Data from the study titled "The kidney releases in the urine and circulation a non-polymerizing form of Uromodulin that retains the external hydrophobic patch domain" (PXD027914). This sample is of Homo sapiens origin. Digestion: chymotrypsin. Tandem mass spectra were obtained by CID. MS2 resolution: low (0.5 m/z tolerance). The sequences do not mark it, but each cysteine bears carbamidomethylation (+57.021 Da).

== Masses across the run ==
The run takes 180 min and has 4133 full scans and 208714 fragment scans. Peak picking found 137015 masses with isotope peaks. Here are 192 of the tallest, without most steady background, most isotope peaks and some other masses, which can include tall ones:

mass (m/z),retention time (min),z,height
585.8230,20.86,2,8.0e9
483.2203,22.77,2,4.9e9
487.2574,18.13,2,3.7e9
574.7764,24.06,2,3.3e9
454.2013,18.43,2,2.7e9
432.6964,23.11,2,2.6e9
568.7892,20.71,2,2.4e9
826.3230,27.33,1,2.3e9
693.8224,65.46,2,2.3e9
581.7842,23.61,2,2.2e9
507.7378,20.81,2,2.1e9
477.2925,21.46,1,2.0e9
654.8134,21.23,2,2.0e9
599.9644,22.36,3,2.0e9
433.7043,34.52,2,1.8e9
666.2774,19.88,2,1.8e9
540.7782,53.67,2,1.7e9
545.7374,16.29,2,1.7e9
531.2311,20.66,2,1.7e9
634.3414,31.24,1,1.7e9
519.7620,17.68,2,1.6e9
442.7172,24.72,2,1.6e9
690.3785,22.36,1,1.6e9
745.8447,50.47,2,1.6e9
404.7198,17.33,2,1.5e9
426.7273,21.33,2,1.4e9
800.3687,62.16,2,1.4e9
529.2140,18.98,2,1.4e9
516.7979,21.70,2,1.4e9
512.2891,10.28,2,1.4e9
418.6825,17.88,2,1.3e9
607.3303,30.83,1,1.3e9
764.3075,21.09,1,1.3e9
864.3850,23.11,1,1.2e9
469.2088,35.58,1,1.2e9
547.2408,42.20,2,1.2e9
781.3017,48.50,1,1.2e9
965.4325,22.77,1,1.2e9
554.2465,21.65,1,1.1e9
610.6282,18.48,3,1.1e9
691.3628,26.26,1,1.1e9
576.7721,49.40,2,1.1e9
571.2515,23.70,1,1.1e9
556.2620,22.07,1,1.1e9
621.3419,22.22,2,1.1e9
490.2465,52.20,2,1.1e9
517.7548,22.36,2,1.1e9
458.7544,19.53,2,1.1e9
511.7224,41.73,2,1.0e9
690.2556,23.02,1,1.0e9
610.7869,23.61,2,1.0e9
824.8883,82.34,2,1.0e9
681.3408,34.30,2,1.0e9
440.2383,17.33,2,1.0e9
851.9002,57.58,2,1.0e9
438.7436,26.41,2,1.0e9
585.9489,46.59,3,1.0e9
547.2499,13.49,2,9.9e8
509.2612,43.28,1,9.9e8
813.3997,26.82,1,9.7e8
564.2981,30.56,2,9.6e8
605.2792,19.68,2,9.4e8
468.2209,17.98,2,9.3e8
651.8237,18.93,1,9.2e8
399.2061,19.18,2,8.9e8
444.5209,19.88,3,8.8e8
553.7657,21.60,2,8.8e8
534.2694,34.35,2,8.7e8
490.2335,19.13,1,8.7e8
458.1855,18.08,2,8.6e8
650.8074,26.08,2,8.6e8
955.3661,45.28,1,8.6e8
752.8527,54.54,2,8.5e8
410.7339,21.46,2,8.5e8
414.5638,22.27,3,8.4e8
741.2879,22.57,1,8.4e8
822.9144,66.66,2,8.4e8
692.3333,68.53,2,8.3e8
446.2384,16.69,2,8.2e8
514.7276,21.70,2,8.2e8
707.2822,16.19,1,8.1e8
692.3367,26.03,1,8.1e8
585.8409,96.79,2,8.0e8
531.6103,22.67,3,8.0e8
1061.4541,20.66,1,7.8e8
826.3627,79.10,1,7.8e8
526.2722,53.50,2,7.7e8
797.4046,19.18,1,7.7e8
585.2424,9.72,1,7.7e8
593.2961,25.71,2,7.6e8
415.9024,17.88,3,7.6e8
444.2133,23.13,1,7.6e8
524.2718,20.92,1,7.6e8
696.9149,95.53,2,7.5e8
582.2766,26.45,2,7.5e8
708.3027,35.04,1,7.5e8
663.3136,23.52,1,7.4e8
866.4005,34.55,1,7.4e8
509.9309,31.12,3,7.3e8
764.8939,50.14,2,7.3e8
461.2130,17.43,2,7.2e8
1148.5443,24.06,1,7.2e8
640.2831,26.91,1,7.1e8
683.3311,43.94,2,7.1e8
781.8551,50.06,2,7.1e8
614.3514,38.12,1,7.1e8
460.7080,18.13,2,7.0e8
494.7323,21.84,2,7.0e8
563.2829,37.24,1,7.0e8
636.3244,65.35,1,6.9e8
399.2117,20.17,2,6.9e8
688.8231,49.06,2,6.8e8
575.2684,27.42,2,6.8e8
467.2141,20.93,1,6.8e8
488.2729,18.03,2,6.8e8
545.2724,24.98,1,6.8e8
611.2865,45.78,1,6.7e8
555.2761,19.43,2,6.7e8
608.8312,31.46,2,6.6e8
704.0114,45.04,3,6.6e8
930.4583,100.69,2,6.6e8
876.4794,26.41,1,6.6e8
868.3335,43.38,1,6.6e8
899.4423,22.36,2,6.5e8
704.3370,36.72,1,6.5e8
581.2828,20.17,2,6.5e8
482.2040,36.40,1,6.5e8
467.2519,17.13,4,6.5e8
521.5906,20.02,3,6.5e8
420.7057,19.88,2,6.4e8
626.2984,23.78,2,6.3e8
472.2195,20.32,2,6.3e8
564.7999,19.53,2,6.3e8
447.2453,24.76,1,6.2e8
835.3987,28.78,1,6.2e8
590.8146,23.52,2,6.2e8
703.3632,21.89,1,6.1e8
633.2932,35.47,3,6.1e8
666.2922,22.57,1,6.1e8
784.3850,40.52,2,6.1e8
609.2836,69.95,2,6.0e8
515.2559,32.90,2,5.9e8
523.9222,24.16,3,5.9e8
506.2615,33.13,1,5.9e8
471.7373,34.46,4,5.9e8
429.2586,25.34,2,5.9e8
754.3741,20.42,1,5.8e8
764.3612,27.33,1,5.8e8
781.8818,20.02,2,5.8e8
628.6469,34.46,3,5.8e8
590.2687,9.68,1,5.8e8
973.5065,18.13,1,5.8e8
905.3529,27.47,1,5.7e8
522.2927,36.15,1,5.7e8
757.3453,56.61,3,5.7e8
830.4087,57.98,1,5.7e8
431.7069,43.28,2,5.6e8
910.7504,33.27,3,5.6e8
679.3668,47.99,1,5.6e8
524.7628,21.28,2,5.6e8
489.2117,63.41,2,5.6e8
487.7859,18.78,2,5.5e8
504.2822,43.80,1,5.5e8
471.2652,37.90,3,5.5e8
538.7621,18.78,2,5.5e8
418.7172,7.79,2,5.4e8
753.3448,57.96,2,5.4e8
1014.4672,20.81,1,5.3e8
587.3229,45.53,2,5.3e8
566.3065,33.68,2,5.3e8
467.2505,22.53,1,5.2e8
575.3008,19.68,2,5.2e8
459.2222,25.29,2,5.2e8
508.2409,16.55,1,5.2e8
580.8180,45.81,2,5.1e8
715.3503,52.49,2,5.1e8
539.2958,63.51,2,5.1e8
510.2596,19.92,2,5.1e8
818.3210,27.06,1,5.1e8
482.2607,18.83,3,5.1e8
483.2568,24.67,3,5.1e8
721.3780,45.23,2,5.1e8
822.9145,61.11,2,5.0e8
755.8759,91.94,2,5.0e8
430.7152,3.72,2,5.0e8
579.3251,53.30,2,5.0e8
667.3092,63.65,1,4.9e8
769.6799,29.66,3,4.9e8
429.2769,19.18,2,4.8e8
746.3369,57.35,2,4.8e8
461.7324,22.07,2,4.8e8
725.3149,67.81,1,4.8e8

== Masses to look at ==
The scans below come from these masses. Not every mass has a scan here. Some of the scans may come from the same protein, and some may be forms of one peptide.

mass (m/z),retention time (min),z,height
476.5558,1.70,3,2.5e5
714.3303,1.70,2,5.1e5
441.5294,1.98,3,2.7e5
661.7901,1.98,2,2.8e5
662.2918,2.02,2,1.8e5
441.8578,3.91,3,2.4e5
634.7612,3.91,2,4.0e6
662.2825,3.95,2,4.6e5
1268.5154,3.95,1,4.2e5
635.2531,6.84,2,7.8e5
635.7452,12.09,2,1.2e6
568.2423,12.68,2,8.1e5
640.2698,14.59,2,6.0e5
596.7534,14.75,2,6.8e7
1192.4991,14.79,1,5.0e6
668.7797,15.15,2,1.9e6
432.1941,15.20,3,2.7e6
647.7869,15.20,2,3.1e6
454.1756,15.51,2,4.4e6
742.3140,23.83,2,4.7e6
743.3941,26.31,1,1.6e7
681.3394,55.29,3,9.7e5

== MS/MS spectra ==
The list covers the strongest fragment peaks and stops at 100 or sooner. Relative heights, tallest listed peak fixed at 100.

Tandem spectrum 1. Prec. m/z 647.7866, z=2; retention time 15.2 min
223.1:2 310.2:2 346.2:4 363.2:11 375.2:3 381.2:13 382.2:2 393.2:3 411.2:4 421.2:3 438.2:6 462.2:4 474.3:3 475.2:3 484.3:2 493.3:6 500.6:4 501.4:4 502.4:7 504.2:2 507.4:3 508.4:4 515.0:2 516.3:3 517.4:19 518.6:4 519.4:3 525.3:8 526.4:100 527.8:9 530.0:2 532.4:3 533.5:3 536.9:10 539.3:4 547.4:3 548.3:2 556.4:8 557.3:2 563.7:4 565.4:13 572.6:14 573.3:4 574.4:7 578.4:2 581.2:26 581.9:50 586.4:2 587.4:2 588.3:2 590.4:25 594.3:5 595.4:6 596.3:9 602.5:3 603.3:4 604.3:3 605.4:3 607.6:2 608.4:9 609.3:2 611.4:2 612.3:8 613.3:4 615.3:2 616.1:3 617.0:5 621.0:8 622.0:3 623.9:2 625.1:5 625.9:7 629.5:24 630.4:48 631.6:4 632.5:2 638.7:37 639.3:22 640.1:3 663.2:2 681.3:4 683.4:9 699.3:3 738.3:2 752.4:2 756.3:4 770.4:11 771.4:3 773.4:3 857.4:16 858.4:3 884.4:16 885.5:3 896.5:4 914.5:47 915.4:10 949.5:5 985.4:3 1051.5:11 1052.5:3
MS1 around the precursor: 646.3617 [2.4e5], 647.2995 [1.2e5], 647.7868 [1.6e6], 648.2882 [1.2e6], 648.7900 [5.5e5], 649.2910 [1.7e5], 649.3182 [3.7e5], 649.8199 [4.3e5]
Hits:
  DQHGSSSGKTSGF - 99%
Source protein: Filaggrin-2 (FLG2, Q5D862), a common contaminant
Assigned peaks: y(2) +GF 223.1, y(3) +S 310.2, y(4) +T 411.2, y(5) +K 539.3, y(6) +G 596.3, y(7) +S 683.4, y(8) +S 770.4, y(9) +S 857.4, y(10) +G 914.5, y(11) +H 1051.5, y(11)(2+) 526.4, y(12)(2+) +Q 590.4, b(3) +DQH 381.2, b(4) +G 438.2, b(5) +S 525.3, b(6) +S 612.3, b(7) +S 699.3, b(8) +G 756.3, b(9) +K 884.4, b(10) +T 985.4, b(11)(2+) +S 536.9, b(12)(2+) +G 565.4, y(4)-18 393.2, y(6)-18 578.4, y(8)-18 752.4, y(10)-18 896.5, y(11)-18(2+) 517.4, b(3)-18 363.2, b(4)-17 421.2, b(6)-18 594.3, b(7)-18 681.3, b(8)-18 738.3, precursor-18(2+) 638.7, b(3) 13C 382.2, b(6) 13C 613.3, y(8) 13C 771.4, y(9) 13C 858.4, b(9) 13C 885.5, y(10) 13C 915.4, y(11) 13C 1052.5

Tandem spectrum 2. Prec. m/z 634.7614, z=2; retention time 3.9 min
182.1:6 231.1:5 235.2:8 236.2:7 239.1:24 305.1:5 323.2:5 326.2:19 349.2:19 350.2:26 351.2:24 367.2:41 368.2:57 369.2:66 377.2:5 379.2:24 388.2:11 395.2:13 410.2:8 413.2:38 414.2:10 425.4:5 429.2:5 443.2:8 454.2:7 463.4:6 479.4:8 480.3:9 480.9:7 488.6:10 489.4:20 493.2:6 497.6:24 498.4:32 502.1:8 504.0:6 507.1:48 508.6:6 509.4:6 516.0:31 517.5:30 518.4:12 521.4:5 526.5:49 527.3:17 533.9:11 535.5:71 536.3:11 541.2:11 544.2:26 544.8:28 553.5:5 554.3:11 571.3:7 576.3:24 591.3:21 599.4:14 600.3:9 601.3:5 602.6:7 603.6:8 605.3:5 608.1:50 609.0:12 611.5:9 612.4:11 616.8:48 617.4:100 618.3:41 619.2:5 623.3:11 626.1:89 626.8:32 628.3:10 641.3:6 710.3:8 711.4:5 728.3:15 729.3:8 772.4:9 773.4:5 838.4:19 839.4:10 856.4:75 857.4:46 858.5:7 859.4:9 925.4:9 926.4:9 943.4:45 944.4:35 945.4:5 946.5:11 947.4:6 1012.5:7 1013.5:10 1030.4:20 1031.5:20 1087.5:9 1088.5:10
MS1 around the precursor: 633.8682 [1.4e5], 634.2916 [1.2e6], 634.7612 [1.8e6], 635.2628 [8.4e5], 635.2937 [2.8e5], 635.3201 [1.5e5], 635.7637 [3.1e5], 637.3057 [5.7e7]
Hits:
  GQHSSGSSQSSGY - 99%
Source protein: Filaggrin-2 (FLG2, Q5D862), a common contaminant
Assigned peaks: y(1) +Y 182.1, y(2) +G 239.1, y(3) +S 326.2, y(4) +S 413.2, y(5) +Q 541.2, y(6) +S 628.3, y(8) +GS 772.4, y(9) +S 859.4, y(10) +S 946.5, b(3) +GQH 323.2, b(4) +S 410.2, b(6) +SG 554.3, b(7) +S 641.3, b(8) +S 728.3, b(9) +Q 856.4, b(10) +S 943.4, b(11) +S 1030.4, b(11)(2+) 516.0, b(12) +G 1087.5, y(4)-18 395.2, b(3)-18 305.1, b(5)-18 479.4, b(5)-17 480.3, b(7)-18 623.3, b(8)-18 710.3, b(9)-18 838.4, b(10)-18 925.4, b(10)-17 926.4, b(11)-18 1012.5, b(11)-17 1013.5, precursor-18(2+) 626.1, y(4) 13C 414.2, b(8) 13C 729.3, y(8) 13C 773.4, b(9) 13C 857.4, y(10) 13C 947.4

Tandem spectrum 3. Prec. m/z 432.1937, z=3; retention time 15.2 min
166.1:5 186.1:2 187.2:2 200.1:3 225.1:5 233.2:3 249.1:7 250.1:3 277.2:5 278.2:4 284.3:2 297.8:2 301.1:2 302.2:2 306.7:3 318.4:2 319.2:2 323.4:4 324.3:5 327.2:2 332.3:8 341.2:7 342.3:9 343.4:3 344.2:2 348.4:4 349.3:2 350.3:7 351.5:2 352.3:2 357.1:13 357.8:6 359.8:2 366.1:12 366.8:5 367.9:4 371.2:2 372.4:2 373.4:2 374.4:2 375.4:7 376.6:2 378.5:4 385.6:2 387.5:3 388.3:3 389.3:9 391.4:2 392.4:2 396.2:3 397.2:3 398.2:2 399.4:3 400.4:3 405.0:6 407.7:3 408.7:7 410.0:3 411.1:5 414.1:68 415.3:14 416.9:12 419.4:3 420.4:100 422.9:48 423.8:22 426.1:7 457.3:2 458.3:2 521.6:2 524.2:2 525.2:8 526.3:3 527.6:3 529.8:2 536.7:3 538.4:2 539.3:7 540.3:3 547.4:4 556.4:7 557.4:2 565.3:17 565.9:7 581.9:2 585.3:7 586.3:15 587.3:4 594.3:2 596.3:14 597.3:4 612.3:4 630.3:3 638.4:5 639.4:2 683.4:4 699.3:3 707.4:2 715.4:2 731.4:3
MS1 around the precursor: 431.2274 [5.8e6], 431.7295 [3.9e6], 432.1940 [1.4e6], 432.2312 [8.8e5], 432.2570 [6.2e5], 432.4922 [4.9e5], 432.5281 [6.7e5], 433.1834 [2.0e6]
The same neutral mass as scan 1, in a different charge state and at about the same time. Recurring here: that scan's b(5), b(6), b(7), b(12)(2+), y(4), y(5), y(6) and y(7).
Hits:
  DQHGSSSGKTSGF - 99%
Source protein: Filaggrin-2 (FLG2, Q5D862), a common contaminant
Assigned peaks: y(1) +F 166.1, y(4) +TSG 411.1, y(5) +K 539.3, y(6) +G 596.3, y(7) +S 683.4, y(7)(2+) 342.3, b(5) 525.2, b(6) +S 612.3, b(7) +S 699.3, b(12)(2+) 565.3, y(5) 13C 540.3, y(6) 13C 597.3

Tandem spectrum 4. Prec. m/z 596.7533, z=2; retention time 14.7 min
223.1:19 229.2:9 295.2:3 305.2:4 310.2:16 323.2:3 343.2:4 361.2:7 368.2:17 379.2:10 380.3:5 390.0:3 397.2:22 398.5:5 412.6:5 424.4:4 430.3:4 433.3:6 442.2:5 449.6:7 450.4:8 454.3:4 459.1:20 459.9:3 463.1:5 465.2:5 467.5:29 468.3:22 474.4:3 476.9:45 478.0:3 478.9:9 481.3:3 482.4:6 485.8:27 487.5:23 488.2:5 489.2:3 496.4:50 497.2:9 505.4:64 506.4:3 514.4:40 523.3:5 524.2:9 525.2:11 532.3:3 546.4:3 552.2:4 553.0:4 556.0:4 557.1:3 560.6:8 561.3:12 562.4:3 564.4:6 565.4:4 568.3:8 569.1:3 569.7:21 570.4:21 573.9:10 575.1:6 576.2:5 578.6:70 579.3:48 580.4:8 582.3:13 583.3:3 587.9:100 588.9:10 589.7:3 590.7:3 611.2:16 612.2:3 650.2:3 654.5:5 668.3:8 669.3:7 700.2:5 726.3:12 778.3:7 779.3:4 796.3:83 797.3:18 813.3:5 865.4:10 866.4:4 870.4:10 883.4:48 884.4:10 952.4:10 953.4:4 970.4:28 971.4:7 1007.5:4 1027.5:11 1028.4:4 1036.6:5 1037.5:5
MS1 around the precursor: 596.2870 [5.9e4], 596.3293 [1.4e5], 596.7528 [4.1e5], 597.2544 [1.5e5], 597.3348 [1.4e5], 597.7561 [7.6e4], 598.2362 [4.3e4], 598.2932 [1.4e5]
Hits:
  GQHGSGSGQSSGF - 99%
Source protein: Filaggrin-2 (FLG2, Q5D862), a common contaminant
Assigned peaks: y(2) +GF 223.1, y(3) +S 310.2, y(4) +S 397.2, y(5) +Q 525.2, y(6) +G 582.3, y(8) +GS 726.3, y(9) +S 813.3, y(10) +G 870.4, y(11) +H 1007.5, y(12)(2+) +Q 568.3, b(3) +GQH 323.2, b(6) +GSG 524.2, b(7) +S 611.2, b(8) +G 668.3, b(9) +Q 796.3, b(10) +S 883.4, b(11) +S 970.4, b(11)(2+) 485.8, b(12) +G 1027.5, b(12)(2+) 514.4, y(4)-18 379.2, b(3)-18 305.2, b(8)-18 650.2, b(9)-18 778.3, b(10)-18 865.4, b(11)-18 952.4, a(3) 295.2, precursor-18(2+) 587.9, b(7) 13C 612.2, b(9) 13C 797.3, b(10) 13C 884.4, b(11) 13C 971.4, b(12) 13C 1028.4

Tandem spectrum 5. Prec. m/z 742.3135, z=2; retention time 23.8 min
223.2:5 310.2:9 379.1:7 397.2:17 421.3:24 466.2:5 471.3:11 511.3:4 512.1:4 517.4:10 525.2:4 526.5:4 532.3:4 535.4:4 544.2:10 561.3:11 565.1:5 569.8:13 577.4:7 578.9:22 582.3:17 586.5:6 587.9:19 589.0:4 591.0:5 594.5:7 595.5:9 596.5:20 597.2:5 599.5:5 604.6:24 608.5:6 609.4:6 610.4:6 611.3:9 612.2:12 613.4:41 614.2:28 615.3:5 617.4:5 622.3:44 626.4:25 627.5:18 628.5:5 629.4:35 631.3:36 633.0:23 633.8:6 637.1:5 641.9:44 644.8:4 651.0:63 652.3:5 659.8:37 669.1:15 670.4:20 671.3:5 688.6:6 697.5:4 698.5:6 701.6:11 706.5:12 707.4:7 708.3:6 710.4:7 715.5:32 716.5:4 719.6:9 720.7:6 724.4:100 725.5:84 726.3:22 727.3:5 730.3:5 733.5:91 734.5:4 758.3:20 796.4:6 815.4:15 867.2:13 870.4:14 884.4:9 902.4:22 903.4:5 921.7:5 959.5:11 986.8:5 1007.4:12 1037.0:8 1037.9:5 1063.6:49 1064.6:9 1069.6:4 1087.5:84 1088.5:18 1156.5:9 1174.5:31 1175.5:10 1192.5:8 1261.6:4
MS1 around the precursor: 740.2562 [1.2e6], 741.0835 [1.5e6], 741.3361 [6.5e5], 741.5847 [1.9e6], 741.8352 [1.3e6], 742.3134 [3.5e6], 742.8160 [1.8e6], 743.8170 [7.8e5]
Against scan 4, this peptide measures about 291.12 Da heavier. Recurring here: scan 4's y(2), y(3), y(4), y(5), y(6), y(8), y(10) and y(11). Shifted by that mass: that scan's b(3) to 614.2 (b(6) here), b(6) to 815.4 (b(9) here), b(7) to 902.4 (b(10) here), b(8) to 959.5 (b(11) here), b(9) to 1087.5 (b(12) here).
Hits:
  SGFGQHGSGSGQSSGF - 99%
Source protein: Filaggrin-2 (FLG2, Q5D862), a common contaminant
Assigned peaks: y(2) +GF 223.2, y(3) +S 310.2, y(4) +S 397.2, y(5) +Q 525.2, y(6) +G 582.3, y(8) +GS 726.3, y(10) +GS 870.4, y(11) +H 1007.4, y(13) +GQ 1192.5, y(14)(2+) +F 670.4, b(6) 614.2, b(7) +G 671.3, b(8) +S 758.3, b(9) +G 815.4, b(10) +S 902.4, b(11) +G 959.5, b(12) +Q 1087.5, b(13) +S 1174.5, b(14) +S 1261.6, b(14)(2+) 631.3, b(15)(2+) +G 659.8, y(4)-18 379.1, y(7)-17 652.3, y(9)-17 796.4, b(6)-17 597.2, b(10)-18 884.4, b(13)-18 1156.5, b(13)(2+) or y(13)-18(2+) 587.9, precursor-18(2+) 733.5, b(6) 13C 615.3, y(8) 13C 727.3, b(10) 13C 903.4, b(12) 13C 1088.5

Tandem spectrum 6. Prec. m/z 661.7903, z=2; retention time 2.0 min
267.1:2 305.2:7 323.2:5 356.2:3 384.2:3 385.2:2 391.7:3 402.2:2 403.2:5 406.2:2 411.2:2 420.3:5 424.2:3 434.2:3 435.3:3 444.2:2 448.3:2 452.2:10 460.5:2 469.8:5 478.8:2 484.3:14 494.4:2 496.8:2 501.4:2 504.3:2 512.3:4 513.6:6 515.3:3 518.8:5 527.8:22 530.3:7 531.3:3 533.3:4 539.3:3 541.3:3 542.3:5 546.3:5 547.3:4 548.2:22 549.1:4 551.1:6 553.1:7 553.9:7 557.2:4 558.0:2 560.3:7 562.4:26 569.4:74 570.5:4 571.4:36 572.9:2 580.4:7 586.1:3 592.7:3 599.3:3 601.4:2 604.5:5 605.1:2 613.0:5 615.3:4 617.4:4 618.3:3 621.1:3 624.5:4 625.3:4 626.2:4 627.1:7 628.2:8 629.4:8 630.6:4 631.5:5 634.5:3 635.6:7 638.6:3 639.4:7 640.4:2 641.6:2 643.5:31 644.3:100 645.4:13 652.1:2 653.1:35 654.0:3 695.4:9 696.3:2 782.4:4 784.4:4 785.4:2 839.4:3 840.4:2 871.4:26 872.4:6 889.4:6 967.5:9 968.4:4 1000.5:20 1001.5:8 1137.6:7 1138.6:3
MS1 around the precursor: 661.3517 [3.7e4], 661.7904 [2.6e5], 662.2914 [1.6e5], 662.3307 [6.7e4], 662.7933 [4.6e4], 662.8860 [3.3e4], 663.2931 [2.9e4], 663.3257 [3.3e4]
Hits:
  GQHESRSGQSSY - 99%
Source protein: Filaggrin-2 (FLG2, Q5D862), a common contaminant
Assigned peaks: y(3) +SSY 356.2, y(4) +Q 484.3, y(5) +G 541.3, y(7) +RS 784.4, y(8) +S 871.4, y(9) +E 1000.5, y(10) +H 1137.6, y(10)(2+) 569.4, b(3) +GQH 323.2, b(4) +E 452.2, b(5) +S 539.3, b(6) +R 695.4, b(7) +S 782.4, b(8) +G 839.4, b(9) +Q 967.5, b(10)(2+) +S 527.8, b(11)(2+) +S 571.4, b(3)-18 305.2, b(4)-18 434.2, b(11)-18(2+) 562.4, a(4) 424.2, precursor-18(2+) 653.1, b(6) 13C 696.3, y(7) 13C 785.4, y(8) 13C 872.4, b(9) 13C 968.4, y(9) 13C 1001.5, y(10) 13C 1138.6

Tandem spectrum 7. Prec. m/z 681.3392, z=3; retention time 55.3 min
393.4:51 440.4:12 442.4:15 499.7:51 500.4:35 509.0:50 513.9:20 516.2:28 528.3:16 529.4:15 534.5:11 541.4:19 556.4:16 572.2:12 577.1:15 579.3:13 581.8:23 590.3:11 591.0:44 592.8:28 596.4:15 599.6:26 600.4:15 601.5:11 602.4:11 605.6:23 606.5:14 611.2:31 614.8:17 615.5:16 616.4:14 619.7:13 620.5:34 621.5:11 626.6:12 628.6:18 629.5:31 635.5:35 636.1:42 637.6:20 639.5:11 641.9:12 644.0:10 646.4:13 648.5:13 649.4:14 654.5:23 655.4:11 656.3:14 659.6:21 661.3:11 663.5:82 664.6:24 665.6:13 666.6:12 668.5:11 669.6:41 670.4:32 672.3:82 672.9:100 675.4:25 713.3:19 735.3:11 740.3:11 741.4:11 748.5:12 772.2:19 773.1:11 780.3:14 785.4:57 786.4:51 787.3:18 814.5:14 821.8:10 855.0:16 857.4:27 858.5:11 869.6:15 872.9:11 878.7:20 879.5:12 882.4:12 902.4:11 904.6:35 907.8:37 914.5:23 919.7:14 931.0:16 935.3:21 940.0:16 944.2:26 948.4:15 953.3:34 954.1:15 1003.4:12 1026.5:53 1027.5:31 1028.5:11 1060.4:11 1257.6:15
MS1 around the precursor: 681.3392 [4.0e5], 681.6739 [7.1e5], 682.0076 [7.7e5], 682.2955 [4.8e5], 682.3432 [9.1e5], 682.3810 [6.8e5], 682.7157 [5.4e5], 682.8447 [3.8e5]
Hits:
  HPVLKNPDDPDTVDVIMH - 99%
Source protein: Filaggrin-2 (FLG2, Q5D862), a common contaminant
Assigned peaks: y(6) 713.3, y(7) +T 814.5, y(9) +PD 1026.5, y(9)(2+) 513.9, y(15)(2+) 855.0, y(16)(2+) +V 904.6, y(17)(2+) +P 953.3, b(9)(2+) 509.0, b(11)(2+) +PD 614.8, b(16)(2+) 878.7, b(17)(2+) or y(17)-18(2+) 944.2, y(9) 13C 1027.5

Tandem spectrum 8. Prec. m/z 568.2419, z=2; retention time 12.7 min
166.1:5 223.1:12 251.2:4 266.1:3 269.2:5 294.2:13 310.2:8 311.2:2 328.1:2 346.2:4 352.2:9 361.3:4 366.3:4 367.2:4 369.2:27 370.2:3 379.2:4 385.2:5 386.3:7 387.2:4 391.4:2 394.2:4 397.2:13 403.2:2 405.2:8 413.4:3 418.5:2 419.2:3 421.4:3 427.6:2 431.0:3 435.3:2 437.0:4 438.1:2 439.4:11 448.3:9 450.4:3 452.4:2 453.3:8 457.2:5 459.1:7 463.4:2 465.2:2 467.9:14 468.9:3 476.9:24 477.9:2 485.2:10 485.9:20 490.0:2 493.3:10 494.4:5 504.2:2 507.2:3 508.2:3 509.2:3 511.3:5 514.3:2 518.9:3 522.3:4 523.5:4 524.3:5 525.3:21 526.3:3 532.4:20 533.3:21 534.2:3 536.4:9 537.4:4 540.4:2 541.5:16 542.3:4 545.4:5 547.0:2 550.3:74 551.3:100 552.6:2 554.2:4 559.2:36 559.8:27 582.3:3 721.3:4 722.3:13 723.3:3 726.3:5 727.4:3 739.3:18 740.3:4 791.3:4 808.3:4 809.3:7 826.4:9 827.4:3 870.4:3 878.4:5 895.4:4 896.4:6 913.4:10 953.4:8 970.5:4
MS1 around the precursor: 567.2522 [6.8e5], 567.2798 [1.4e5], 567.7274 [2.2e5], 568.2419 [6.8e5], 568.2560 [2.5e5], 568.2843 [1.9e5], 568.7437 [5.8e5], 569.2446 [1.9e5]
Relative to scan 4, this peptide measures about 57.02 Da lighter. The peaks in common include that scan's y(2), y(3), y(4), y(5), y(6), y(8) and y(10). Shifted by that mass: that scan's b(3) to 266.1 (b(2) here), b(7) to 554.2 (b(6) here), b(9) to 739.3 (b(8) here), b(10) to 826.4 (b(9) here), b(11) to 913.4 (b(10) here).
Hits:
  QHGSGSGQSSGF - 99%
Source protein: Filaggrin-2 (FLG2, Q5D862), a common contaminant
Assigned peaks: y(1) +F 166.1, y(2) +G 223.1, y(3) +S 310.2, y(4) +S 397.2, y(5) +Q 525.3, y(6) +G 582.3, y(8) +GS 726.3, y(10) +GS 870.4, b(2) +QH 266.1, b(6) 554.2, b(8) +GQ 739.3, b(9) +S 826.4, b(10) +S 913.4, b(11) +G 970.5, b(11)(2+) 485.9, y(4)-18 379.2, y(5)-18 507.2, b(8)-18 721.3, b(8)-17 722.3, b(9)-18 808.3, b(9)-17 809.3, b(10)-18 895.4, b(10)-17 896.4, b(11)-17 953.4, precursor-18(2+) 559.2, b(8)-17 13C 723.3, y(8) 13C 727.4, b(8) 13C 740.3, b(9) 13C 827.4

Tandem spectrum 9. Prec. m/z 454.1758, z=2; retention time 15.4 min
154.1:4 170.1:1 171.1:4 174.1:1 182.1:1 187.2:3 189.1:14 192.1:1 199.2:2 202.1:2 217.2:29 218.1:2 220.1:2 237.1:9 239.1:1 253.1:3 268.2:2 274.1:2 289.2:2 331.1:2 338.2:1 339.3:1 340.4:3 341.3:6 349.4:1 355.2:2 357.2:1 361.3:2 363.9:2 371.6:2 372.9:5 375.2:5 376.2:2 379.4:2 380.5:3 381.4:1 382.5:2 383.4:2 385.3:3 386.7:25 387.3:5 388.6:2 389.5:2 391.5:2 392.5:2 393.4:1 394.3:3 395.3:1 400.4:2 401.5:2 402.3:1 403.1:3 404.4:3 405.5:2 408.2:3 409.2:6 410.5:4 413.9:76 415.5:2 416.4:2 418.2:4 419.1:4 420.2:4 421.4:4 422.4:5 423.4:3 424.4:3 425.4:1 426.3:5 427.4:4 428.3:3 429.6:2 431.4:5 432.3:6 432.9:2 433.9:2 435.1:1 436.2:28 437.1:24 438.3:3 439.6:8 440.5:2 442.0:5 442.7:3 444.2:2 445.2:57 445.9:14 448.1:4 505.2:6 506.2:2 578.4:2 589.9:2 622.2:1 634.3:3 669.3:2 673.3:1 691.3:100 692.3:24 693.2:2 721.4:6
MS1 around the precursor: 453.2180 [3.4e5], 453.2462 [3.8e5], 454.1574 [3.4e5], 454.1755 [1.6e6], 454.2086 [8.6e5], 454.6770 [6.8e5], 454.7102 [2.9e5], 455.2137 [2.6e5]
Hits:
  SEGEEHGY - 99%
Source protein: Filaggrin-2 (FLG2, Q5D862), a common contaminant
Assigned peaks: y(4) 505.2, y(5) +E 634.3, y(6) +G 691.3, b(2) +SE 217.2, b(4) +GE 403.1, a(2) 189.1, precursor-18(2+) 445.2, y(4) 13C 506.2, y(6) 13C 692.3

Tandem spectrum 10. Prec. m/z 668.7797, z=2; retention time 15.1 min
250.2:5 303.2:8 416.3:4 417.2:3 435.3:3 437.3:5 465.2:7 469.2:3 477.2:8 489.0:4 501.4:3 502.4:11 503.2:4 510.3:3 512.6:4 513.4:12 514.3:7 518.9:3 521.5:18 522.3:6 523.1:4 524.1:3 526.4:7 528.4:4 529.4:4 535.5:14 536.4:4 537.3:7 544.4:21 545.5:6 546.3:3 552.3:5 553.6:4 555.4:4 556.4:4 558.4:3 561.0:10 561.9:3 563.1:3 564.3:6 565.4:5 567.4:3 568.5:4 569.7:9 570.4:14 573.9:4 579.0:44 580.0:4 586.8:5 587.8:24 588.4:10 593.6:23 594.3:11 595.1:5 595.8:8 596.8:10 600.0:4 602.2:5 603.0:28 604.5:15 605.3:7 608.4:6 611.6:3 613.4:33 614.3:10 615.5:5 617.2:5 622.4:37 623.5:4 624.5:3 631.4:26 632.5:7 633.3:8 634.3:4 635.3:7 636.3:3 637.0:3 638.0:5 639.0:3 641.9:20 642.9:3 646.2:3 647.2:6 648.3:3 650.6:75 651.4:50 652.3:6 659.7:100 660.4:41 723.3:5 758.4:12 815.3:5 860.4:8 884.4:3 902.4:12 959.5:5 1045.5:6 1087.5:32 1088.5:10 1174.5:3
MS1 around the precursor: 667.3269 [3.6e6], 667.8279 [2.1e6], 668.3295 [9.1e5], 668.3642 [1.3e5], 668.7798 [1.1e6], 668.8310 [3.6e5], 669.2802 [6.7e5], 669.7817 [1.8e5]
Against scan 5, the neutral mass is about 147.07 Da lighter. Recurring here: scan 5's b(6), b(8), b(9), b(10), b(11), b(12) and b(14)(2+). Shifted by that mass: that scan's y(4) to 250.2 (y(3) here), y(6) to 435.3 (y(5) here), y(10) to 723.3 (y(9) here), y(11) to 860.4 (y(10) here), y(13) to 1045.5 (y(12) here).
Hits:
  SGFGQHGSGSGQSSG - 99%
Source protein: Filaggrin-2 (FLG2, Q5D862), a common contaminant
Assigned peaks: y(3) +SSG 250.2, y(5) +GQ 435.3, y(6) +S 522.3, y(9) +GSG 723.3, y(10) +H 860.4, y(12) +GQ 1045.5, y(13)(2+) +F 596.8, b(5) 477.2, b(6) +H 614.3, b(8) +GS 758.4, b(9) +G 815.3, b(10) +S 902.4, b(11) +G 959.5, b(12) +Q 1087.5, b(12)(2+) 544.4, b(14)(2+) +SS 631.4, b(10)-18 884.4, b(13)(2+) or y(13)-18(2+) 587.8, precursor-18(2+) 659.7, b(6) 13C 615.5, b(12) 13C 1088.5

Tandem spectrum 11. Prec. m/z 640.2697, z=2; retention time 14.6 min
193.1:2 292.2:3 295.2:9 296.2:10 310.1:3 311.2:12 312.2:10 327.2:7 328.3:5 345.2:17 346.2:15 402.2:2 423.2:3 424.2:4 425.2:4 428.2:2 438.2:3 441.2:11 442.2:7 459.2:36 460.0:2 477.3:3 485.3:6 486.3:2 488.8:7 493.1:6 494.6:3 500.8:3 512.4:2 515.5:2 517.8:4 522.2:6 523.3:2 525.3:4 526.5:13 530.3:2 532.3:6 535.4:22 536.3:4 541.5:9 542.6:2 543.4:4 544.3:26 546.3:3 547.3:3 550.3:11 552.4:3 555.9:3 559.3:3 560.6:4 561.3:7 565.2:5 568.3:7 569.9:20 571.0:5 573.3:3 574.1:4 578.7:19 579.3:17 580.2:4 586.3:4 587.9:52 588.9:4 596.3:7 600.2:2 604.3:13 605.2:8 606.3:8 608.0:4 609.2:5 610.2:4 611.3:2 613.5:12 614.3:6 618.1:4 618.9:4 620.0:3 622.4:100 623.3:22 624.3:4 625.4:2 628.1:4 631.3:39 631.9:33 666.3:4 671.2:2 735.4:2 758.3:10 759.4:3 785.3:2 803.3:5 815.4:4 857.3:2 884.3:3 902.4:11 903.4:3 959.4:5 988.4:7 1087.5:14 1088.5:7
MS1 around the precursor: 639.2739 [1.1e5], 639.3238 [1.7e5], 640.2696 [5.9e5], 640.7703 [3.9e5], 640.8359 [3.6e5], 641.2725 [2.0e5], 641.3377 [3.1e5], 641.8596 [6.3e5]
Relative to scan 10, the neutral mass is about 57.02 Da lighter. Recurring here: that scan's b(5), b(8), b(9), b(10), b(11), b(12) and b(12)(2+). Moved by the same mass: scan 10's y(3) to 193.1 (y(2) here), y(9) to 666.3 (y(8) here), y(10) to 803.3 (y(9) here), y(12) to 988.4 (y(11) here).
Hits:
  SGFGQHGSGSGQSS - 99%
Source protein: Filaggrin-2 (FLG2, Q5D862), a common contaminant
Assigned peaks: y(2) +SS 193.1, y(6) 522.2, y(7) +S 609.2, y(8) +G 666.3, y(9) +H 803.3, y(11) +GQ 988.4, b(3) +SGF 292.2, b(5) +GQ 477.3, b(7) +HG 671.2, b(8) +S 758.3, b(9) +G 815.4, b(10) +S 902.4, b(11) +G 959.4, b(12) +Q 1087.5, b(12)(2+) 544.3, y(9)-18 785.3, b(5)-18 459.2, b(6)-18 596.3, b(10)-18 884.3, a(6) 586.3, b(13)(2+) or y(13)-18(2+) 587.9, precursor-18(2+) 631.3, y(6) 13C 523.3, b(8) 13C 759.4, b(10) 13C 903.4, b(12) 13C 1088.5

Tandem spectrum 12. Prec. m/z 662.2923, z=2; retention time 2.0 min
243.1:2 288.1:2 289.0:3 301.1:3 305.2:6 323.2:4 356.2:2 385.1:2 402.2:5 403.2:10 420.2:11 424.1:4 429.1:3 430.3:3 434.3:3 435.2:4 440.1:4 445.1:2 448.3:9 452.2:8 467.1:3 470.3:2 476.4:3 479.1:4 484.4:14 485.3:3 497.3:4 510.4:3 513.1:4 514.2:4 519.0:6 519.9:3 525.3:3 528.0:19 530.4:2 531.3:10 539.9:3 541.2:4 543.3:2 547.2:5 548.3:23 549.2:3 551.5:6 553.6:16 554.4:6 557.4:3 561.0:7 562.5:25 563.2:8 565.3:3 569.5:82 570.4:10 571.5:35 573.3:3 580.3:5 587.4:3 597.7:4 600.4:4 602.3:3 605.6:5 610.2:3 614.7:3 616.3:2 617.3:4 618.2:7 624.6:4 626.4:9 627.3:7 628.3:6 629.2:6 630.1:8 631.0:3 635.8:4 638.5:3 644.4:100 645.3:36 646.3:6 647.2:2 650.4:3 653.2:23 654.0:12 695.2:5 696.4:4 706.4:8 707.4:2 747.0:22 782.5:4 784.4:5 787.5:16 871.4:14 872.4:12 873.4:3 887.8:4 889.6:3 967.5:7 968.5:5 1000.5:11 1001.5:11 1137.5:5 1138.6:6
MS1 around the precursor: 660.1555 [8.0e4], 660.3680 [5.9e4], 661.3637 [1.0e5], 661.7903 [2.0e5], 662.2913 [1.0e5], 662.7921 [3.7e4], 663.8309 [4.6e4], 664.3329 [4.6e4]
Hits:
  GQHESRSGQSSY as its M+1 isotope - 99%
Source protein: Filaggrin-2 (FLG2, Q5D862), a common contaminant
Assigned peaks: y(3) +SSY 356.2, y(5) +GQ 541.2, y(7) +RS 784.4, y(8) +S 871.4, y(9) +E 1000.5, y(10) +H 1137.5, y(10)(2+) 569.5, b(3) +GQH 323.2, b(4) +E 452.2, b(6) +SR 695.2, b(7) +S 782.5, b(8)(2+) +G 420.2, b(9) +Q 967.5, b(10)(2+) +S 528.0, b(11)(2+) +S 571.5, b(3)-18 305.2, b(4)-18 434.3, b(4)-17 435.2, a(4) 424.1, y(4) or b(9)(2+) 484.4

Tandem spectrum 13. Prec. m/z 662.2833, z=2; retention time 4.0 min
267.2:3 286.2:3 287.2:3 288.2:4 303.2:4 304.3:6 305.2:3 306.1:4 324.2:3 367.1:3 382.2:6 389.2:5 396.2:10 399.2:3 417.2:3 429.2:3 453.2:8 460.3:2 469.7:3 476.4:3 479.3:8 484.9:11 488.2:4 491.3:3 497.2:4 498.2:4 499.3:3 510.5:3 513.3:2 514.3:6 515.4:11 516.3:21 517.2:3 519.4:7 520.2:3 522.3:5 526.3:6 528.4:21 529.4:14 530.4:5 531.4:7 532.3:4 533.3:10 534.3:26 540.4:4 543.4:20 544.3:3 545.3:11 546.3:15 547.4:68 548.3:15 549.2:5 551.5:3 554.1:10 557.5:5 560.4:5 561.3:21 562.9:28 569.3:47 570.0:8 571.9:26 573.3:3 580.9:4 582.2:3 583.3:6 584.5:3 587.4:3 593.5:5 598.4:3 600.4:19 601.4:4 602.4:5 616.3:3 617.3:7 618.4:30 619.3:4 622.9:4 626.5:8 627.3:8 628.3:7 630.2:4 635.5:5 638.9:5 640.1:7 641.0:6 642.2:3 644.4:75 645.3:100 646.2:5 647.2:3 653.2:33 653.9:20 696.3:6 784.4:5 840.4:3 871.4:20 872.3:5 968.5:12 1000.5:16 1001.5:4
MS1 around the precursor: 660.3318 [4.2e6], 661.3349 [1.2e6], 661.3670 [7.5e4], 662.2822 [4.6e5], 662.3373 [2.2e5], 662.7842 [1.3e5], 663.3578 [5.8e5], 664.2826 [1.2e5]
Compared with scan 6, this peptide measures about 0.99 Da heavier. Recurring here: scan 6's b(11)(2+), y(7), y(8), y(9) and y(10)(2+).
Hits:
  GQ(deam)HESRSGQSSY - 98%
Source protein: Filaggrin-2 (FLG2, Q5D862), a common contaminant
Assigned peaks: y(7) 784.4, y(8) +S 871.4, y(9) +E 1000.5, y(10)(2+) +H 569.3, b(3) +GQ(deam)H 324.2, b(4) +E 453.2, b(6) +SR 696.3, b(8) +SG 840.4, b(9) +Q 968.5, b(9)(2+) 484.9, b(10)(2+) +S 528.4, b(11)(2+) +S 571.9, b(3)-18 306.1, b(5)-18 522.3, precursor-18(2+) 653.2, y(8) 13C 872.3, y(9) 13C 1001.5

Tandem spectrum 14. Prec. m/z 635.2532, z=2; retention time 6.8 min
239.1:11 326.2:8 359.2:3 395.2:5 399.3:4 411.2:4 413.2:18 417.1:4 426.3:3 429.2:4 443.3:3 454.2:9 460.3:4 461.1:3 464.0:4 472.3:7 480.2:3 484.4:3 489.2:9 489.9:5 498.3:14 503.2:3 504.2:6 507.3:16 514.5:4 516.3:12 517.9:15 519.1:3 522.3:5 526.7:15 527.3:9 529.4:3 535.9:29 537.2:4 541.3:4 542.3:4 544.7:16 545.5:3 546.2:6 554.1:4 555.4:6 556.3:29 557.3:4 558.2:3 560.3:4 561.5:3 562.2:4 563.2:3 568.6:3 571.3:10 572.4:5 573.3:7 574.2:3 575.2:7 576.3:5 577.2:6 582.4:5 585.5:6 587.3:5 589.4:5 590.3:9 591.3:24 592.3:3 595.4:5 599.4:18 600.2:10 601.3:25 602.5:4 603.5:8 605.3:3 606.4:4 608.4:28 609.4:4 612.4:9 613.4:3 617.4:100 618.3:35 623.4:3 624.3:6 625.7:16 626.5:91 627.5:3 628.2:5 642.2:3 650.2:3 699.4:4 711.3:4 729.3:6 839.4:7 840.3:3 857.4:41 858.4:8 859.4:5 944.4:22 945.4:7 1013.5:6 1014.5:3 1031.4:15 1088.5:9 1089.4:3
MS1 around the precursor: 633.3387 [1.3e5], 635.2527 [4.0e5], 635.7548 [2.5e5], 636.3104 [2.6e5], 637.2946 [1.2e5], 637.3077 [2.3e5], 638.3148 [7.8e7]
Compared with scan 2, the neutral mass is about 0.98 Da heavier. Recurring here: that scan's b(11)(2+), y(2), y(3), y(4), y(5) and y(6).
Hits:
  GQ(deam)HSSGSSQSSGY - 95%
Source protein: Filaggrin-2 (FLG2, Q5D862), a common contaminant
Assigned peaks: y(2) +GY 239.1, y(3) +S 326.2, y(4) +S 413.2, y(5) +Q 541.3, y(6) +S 628.2, b(4) 411.2, b(5) +S 498.3, b(7) +GS 642.2, b(8) +S 729.3, b(9) +Q 857.4, b(10) +S 944.4, b(11) +S 1031.4, b(11)(2+) 516.3, b(12) +G 1088.5, b(12)(2+) 544.7, y(4)-18 395.2, b(5)-18 480.2, b(6)-18 537.2, b(7)-18 624.3, b(8)-18 711.3, b(9)-18 839.4, b(11)-18 1013.5, precursor-18(2+) 626.5, b(9) 13C 858.4, b(10) 13C 945.4, b(11)-18 13C 1014.5, b(12) 13C 1089.4

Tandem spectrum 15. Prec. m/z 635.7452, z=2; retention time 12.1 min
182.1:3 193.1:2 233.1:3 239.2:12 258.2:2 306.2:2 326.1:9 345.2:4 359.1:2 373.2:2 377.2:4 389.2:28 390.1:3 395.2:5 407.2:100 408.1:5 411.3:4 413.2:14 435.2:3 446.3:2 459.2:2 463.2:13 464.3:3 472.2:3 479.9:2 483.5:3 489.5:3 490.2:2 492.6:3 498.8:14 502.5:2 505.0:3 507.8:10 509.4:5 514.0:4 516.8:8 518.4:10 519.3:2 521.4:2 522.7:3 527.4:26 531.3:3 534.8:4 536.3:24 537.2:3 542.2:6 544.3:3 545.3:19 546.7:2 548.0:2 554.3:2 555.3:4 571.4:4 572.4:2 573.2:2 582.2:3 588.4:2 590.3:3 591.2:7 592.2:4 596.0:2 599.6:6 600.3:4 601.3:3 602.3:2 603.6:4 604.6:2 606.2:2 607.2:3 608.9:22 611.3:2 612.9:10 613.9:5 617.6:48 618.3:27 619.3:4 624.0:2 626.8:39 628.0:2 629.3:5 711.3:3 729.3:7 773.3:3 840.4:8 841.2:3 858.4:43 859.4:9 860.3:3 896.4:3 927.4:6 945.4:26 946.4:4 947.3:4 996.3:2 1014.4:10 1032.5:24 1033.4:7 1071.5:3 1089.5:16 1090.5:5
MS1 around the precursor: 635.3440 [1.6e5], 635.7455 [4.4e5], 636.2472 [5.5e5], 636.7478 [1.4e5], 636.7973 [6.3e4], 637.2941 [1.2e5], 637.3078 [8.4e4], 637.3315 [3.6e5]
Against scan 14, this peptide measures about 0.98 Da heavier. The peaks in common include scan 14's b(4), b(8), y(2), y(3) and y(4).
Hits:
  GQ(deam)HSSGSSQ(deam)SSGY - 95%
Source protein: Filaggrin-2 (FLG2, Q5D862), a common contaminant
Assigned peaks: y(1) +Y 182.1, y(2) +G 239.2, y(3) +S 326.1, y(4) +S 413.2, y(5) +Q(deam) 542.2, y(6) +S 629.3, y(8) +GS 773.3, b(4) 411.3, b(6) +SG 555.3, b(8) +SS 729.3, b(9) +Q(deam) 858.4, b(10) +S 945.4, b(11) +S 1032.5, b(12) +G 1089.5, b(12)(2+) 545.3, y(4)-18 395.2, y(6)-18 611.3, b(3)-18 306.2, b(8)-18 711.3, b(9)-18 840.4, b(10)-18 927.4, b(11)-18 1014.4, b(12)-18 1071.5, precursor-18(2+) 626.8, b(9)-18 13C 841.2, b(9) 13C 859.4, b(10) 13C 946.4, b(11) 13C 1033.4, b(12) 13C 1090.5

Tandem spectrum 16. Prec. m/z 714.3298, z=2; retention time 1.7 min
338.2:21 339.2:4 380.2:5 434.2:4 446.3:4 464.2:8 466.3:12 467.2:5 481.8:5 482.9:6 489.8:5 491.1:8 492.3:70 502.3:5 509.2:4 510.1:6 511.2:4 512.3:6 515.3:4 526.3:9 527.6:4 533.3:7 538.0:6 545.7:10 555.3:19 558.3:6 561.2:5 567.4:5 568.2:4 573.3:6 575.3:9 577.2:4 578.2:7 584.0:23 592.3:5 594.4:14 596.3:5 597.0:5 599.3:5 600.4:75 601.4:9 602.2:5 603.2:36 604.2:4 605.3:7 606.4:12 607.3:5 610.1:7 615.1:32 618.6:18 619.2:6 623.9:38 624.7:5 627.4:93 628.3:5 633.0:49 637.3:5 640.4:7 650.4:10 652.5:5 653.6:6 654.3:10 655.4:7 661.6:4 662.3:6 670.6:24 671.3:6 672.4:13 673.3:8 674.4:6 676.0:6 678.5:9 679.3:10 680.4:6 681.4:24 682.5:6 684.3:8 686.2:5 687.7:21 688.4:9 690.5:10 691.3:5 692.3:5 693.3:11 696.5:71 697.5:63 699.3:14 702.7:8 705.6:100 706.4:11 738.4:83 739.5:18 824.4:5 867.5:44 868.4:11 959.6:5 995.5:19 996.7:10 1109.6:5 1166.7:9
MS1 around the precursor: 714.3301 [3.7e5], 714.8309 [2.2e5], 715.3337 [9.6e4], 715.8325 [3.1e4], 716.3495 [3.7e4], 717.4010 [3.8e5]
Hits:
  SSSGNQEGSQKRY - 99%
Source protein: Filaggrin-2 (FLG2, Q5D862), a common contaminant
Assigned peaks: y(2) +RY 338.2, y(3) +K 466.3, y(4) +Q 594.4, y(5) +S 681.4, y(6) +G 738.4, y(7) +E 867.5, y(8) +Q 995.5, y(9) +N 1109.6, y(9)(2+) 555.3, y(10) +G 1166.7, y(10)(2+) 584.0, y(11)(2+) +S 627.4, b(6) 561.2, b(7) +E 690.5, b(12)(2+) 623.9, precursor-18(2+) 705.6, y(5) 13C 682.5, b(7) 13C 691.3, y(6) 13C 739.5, y(7) 13C 868.4

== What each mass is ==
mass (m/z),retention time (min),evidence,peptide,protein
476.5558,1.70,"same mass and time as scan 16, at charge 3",SSSGNQEGSQKRY,"FLG2, a contaminant"
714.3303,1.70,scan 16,SSSGNQEGSQKRY,"FLG2, a contaminant"
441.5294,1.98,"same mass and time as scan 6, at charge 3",GQHESRSGQSSY,"FLG2, a contaminant"
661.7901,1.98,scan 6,GQHESRSGQSSY,"FLG2, a contaminant"
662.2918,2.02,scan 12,GQHESRSGQSSY as its M+1 isotope,"FLG2, a contaminant"
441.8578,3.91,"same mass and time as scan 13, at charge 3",GQ(deam)HESRSGQSSY,"FLG2, a contaminant"
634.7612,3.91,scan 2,GQHSSGSSQSSGY,"FLG2, a contaminant"
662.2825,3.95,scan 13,GQ(deam)HESRSGQSSY,"FLG2, a contaminant"
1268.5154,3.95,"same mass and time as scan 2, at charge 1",GQHSSGSSQSSGY,"FLG2, a contaminant"
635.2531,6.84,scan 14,GQ(deam)HSSGSSQSSGY,"FLG2, a contaminant"
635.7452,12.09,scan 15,GQ(deam)HSSGSSQ(deam)SSGY,"FLG2, a contaminant"
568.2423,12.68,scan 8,QHGSGSGQSSGF,"FLG2, a contaminant"
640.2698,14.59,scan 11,SGFGQHGSGSGQSS,"FLG2, a contaminant"
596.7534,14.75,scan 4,GQHGSGSGQSSGF,"FLG2, a contaminant"
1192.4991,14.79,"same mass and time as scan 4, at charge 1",GQHGSGSGQSSGF,"FLG2, a contaminant"
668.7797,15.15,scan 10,SGFGQHGSGSGQSSG,"FLG2, a contaminant"
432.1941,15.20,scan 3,DQHGSSSGKTSGF,"FLG2, a contaminant"
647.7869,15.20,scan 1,DQHGSSSGKTSGF,"FLG2, a contaminant"
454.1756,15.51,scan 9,SEGEEHGY,"FLG2, a contaminant"
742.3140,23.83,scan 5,SGFGQHGSGSGQSSGF,"FLG2, a contaminant"
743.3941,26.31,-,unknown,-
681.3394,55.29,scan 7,HPVLKNPDDPDTVDVIMH,"FLG2, a contaminant"

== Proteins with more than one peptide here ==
- Scans 1, 2, 3, 4, 5, 6, 7, 8, 9, 10, 11, 12, 13, 14, 15 and 16: 11 peptides of Filaggrin-2 (FLG2, Q5D862), a common contaminant. These scans cover residues 42-59, 135-142, 169-181, 467-492 and 607-631 of its 2391 residues.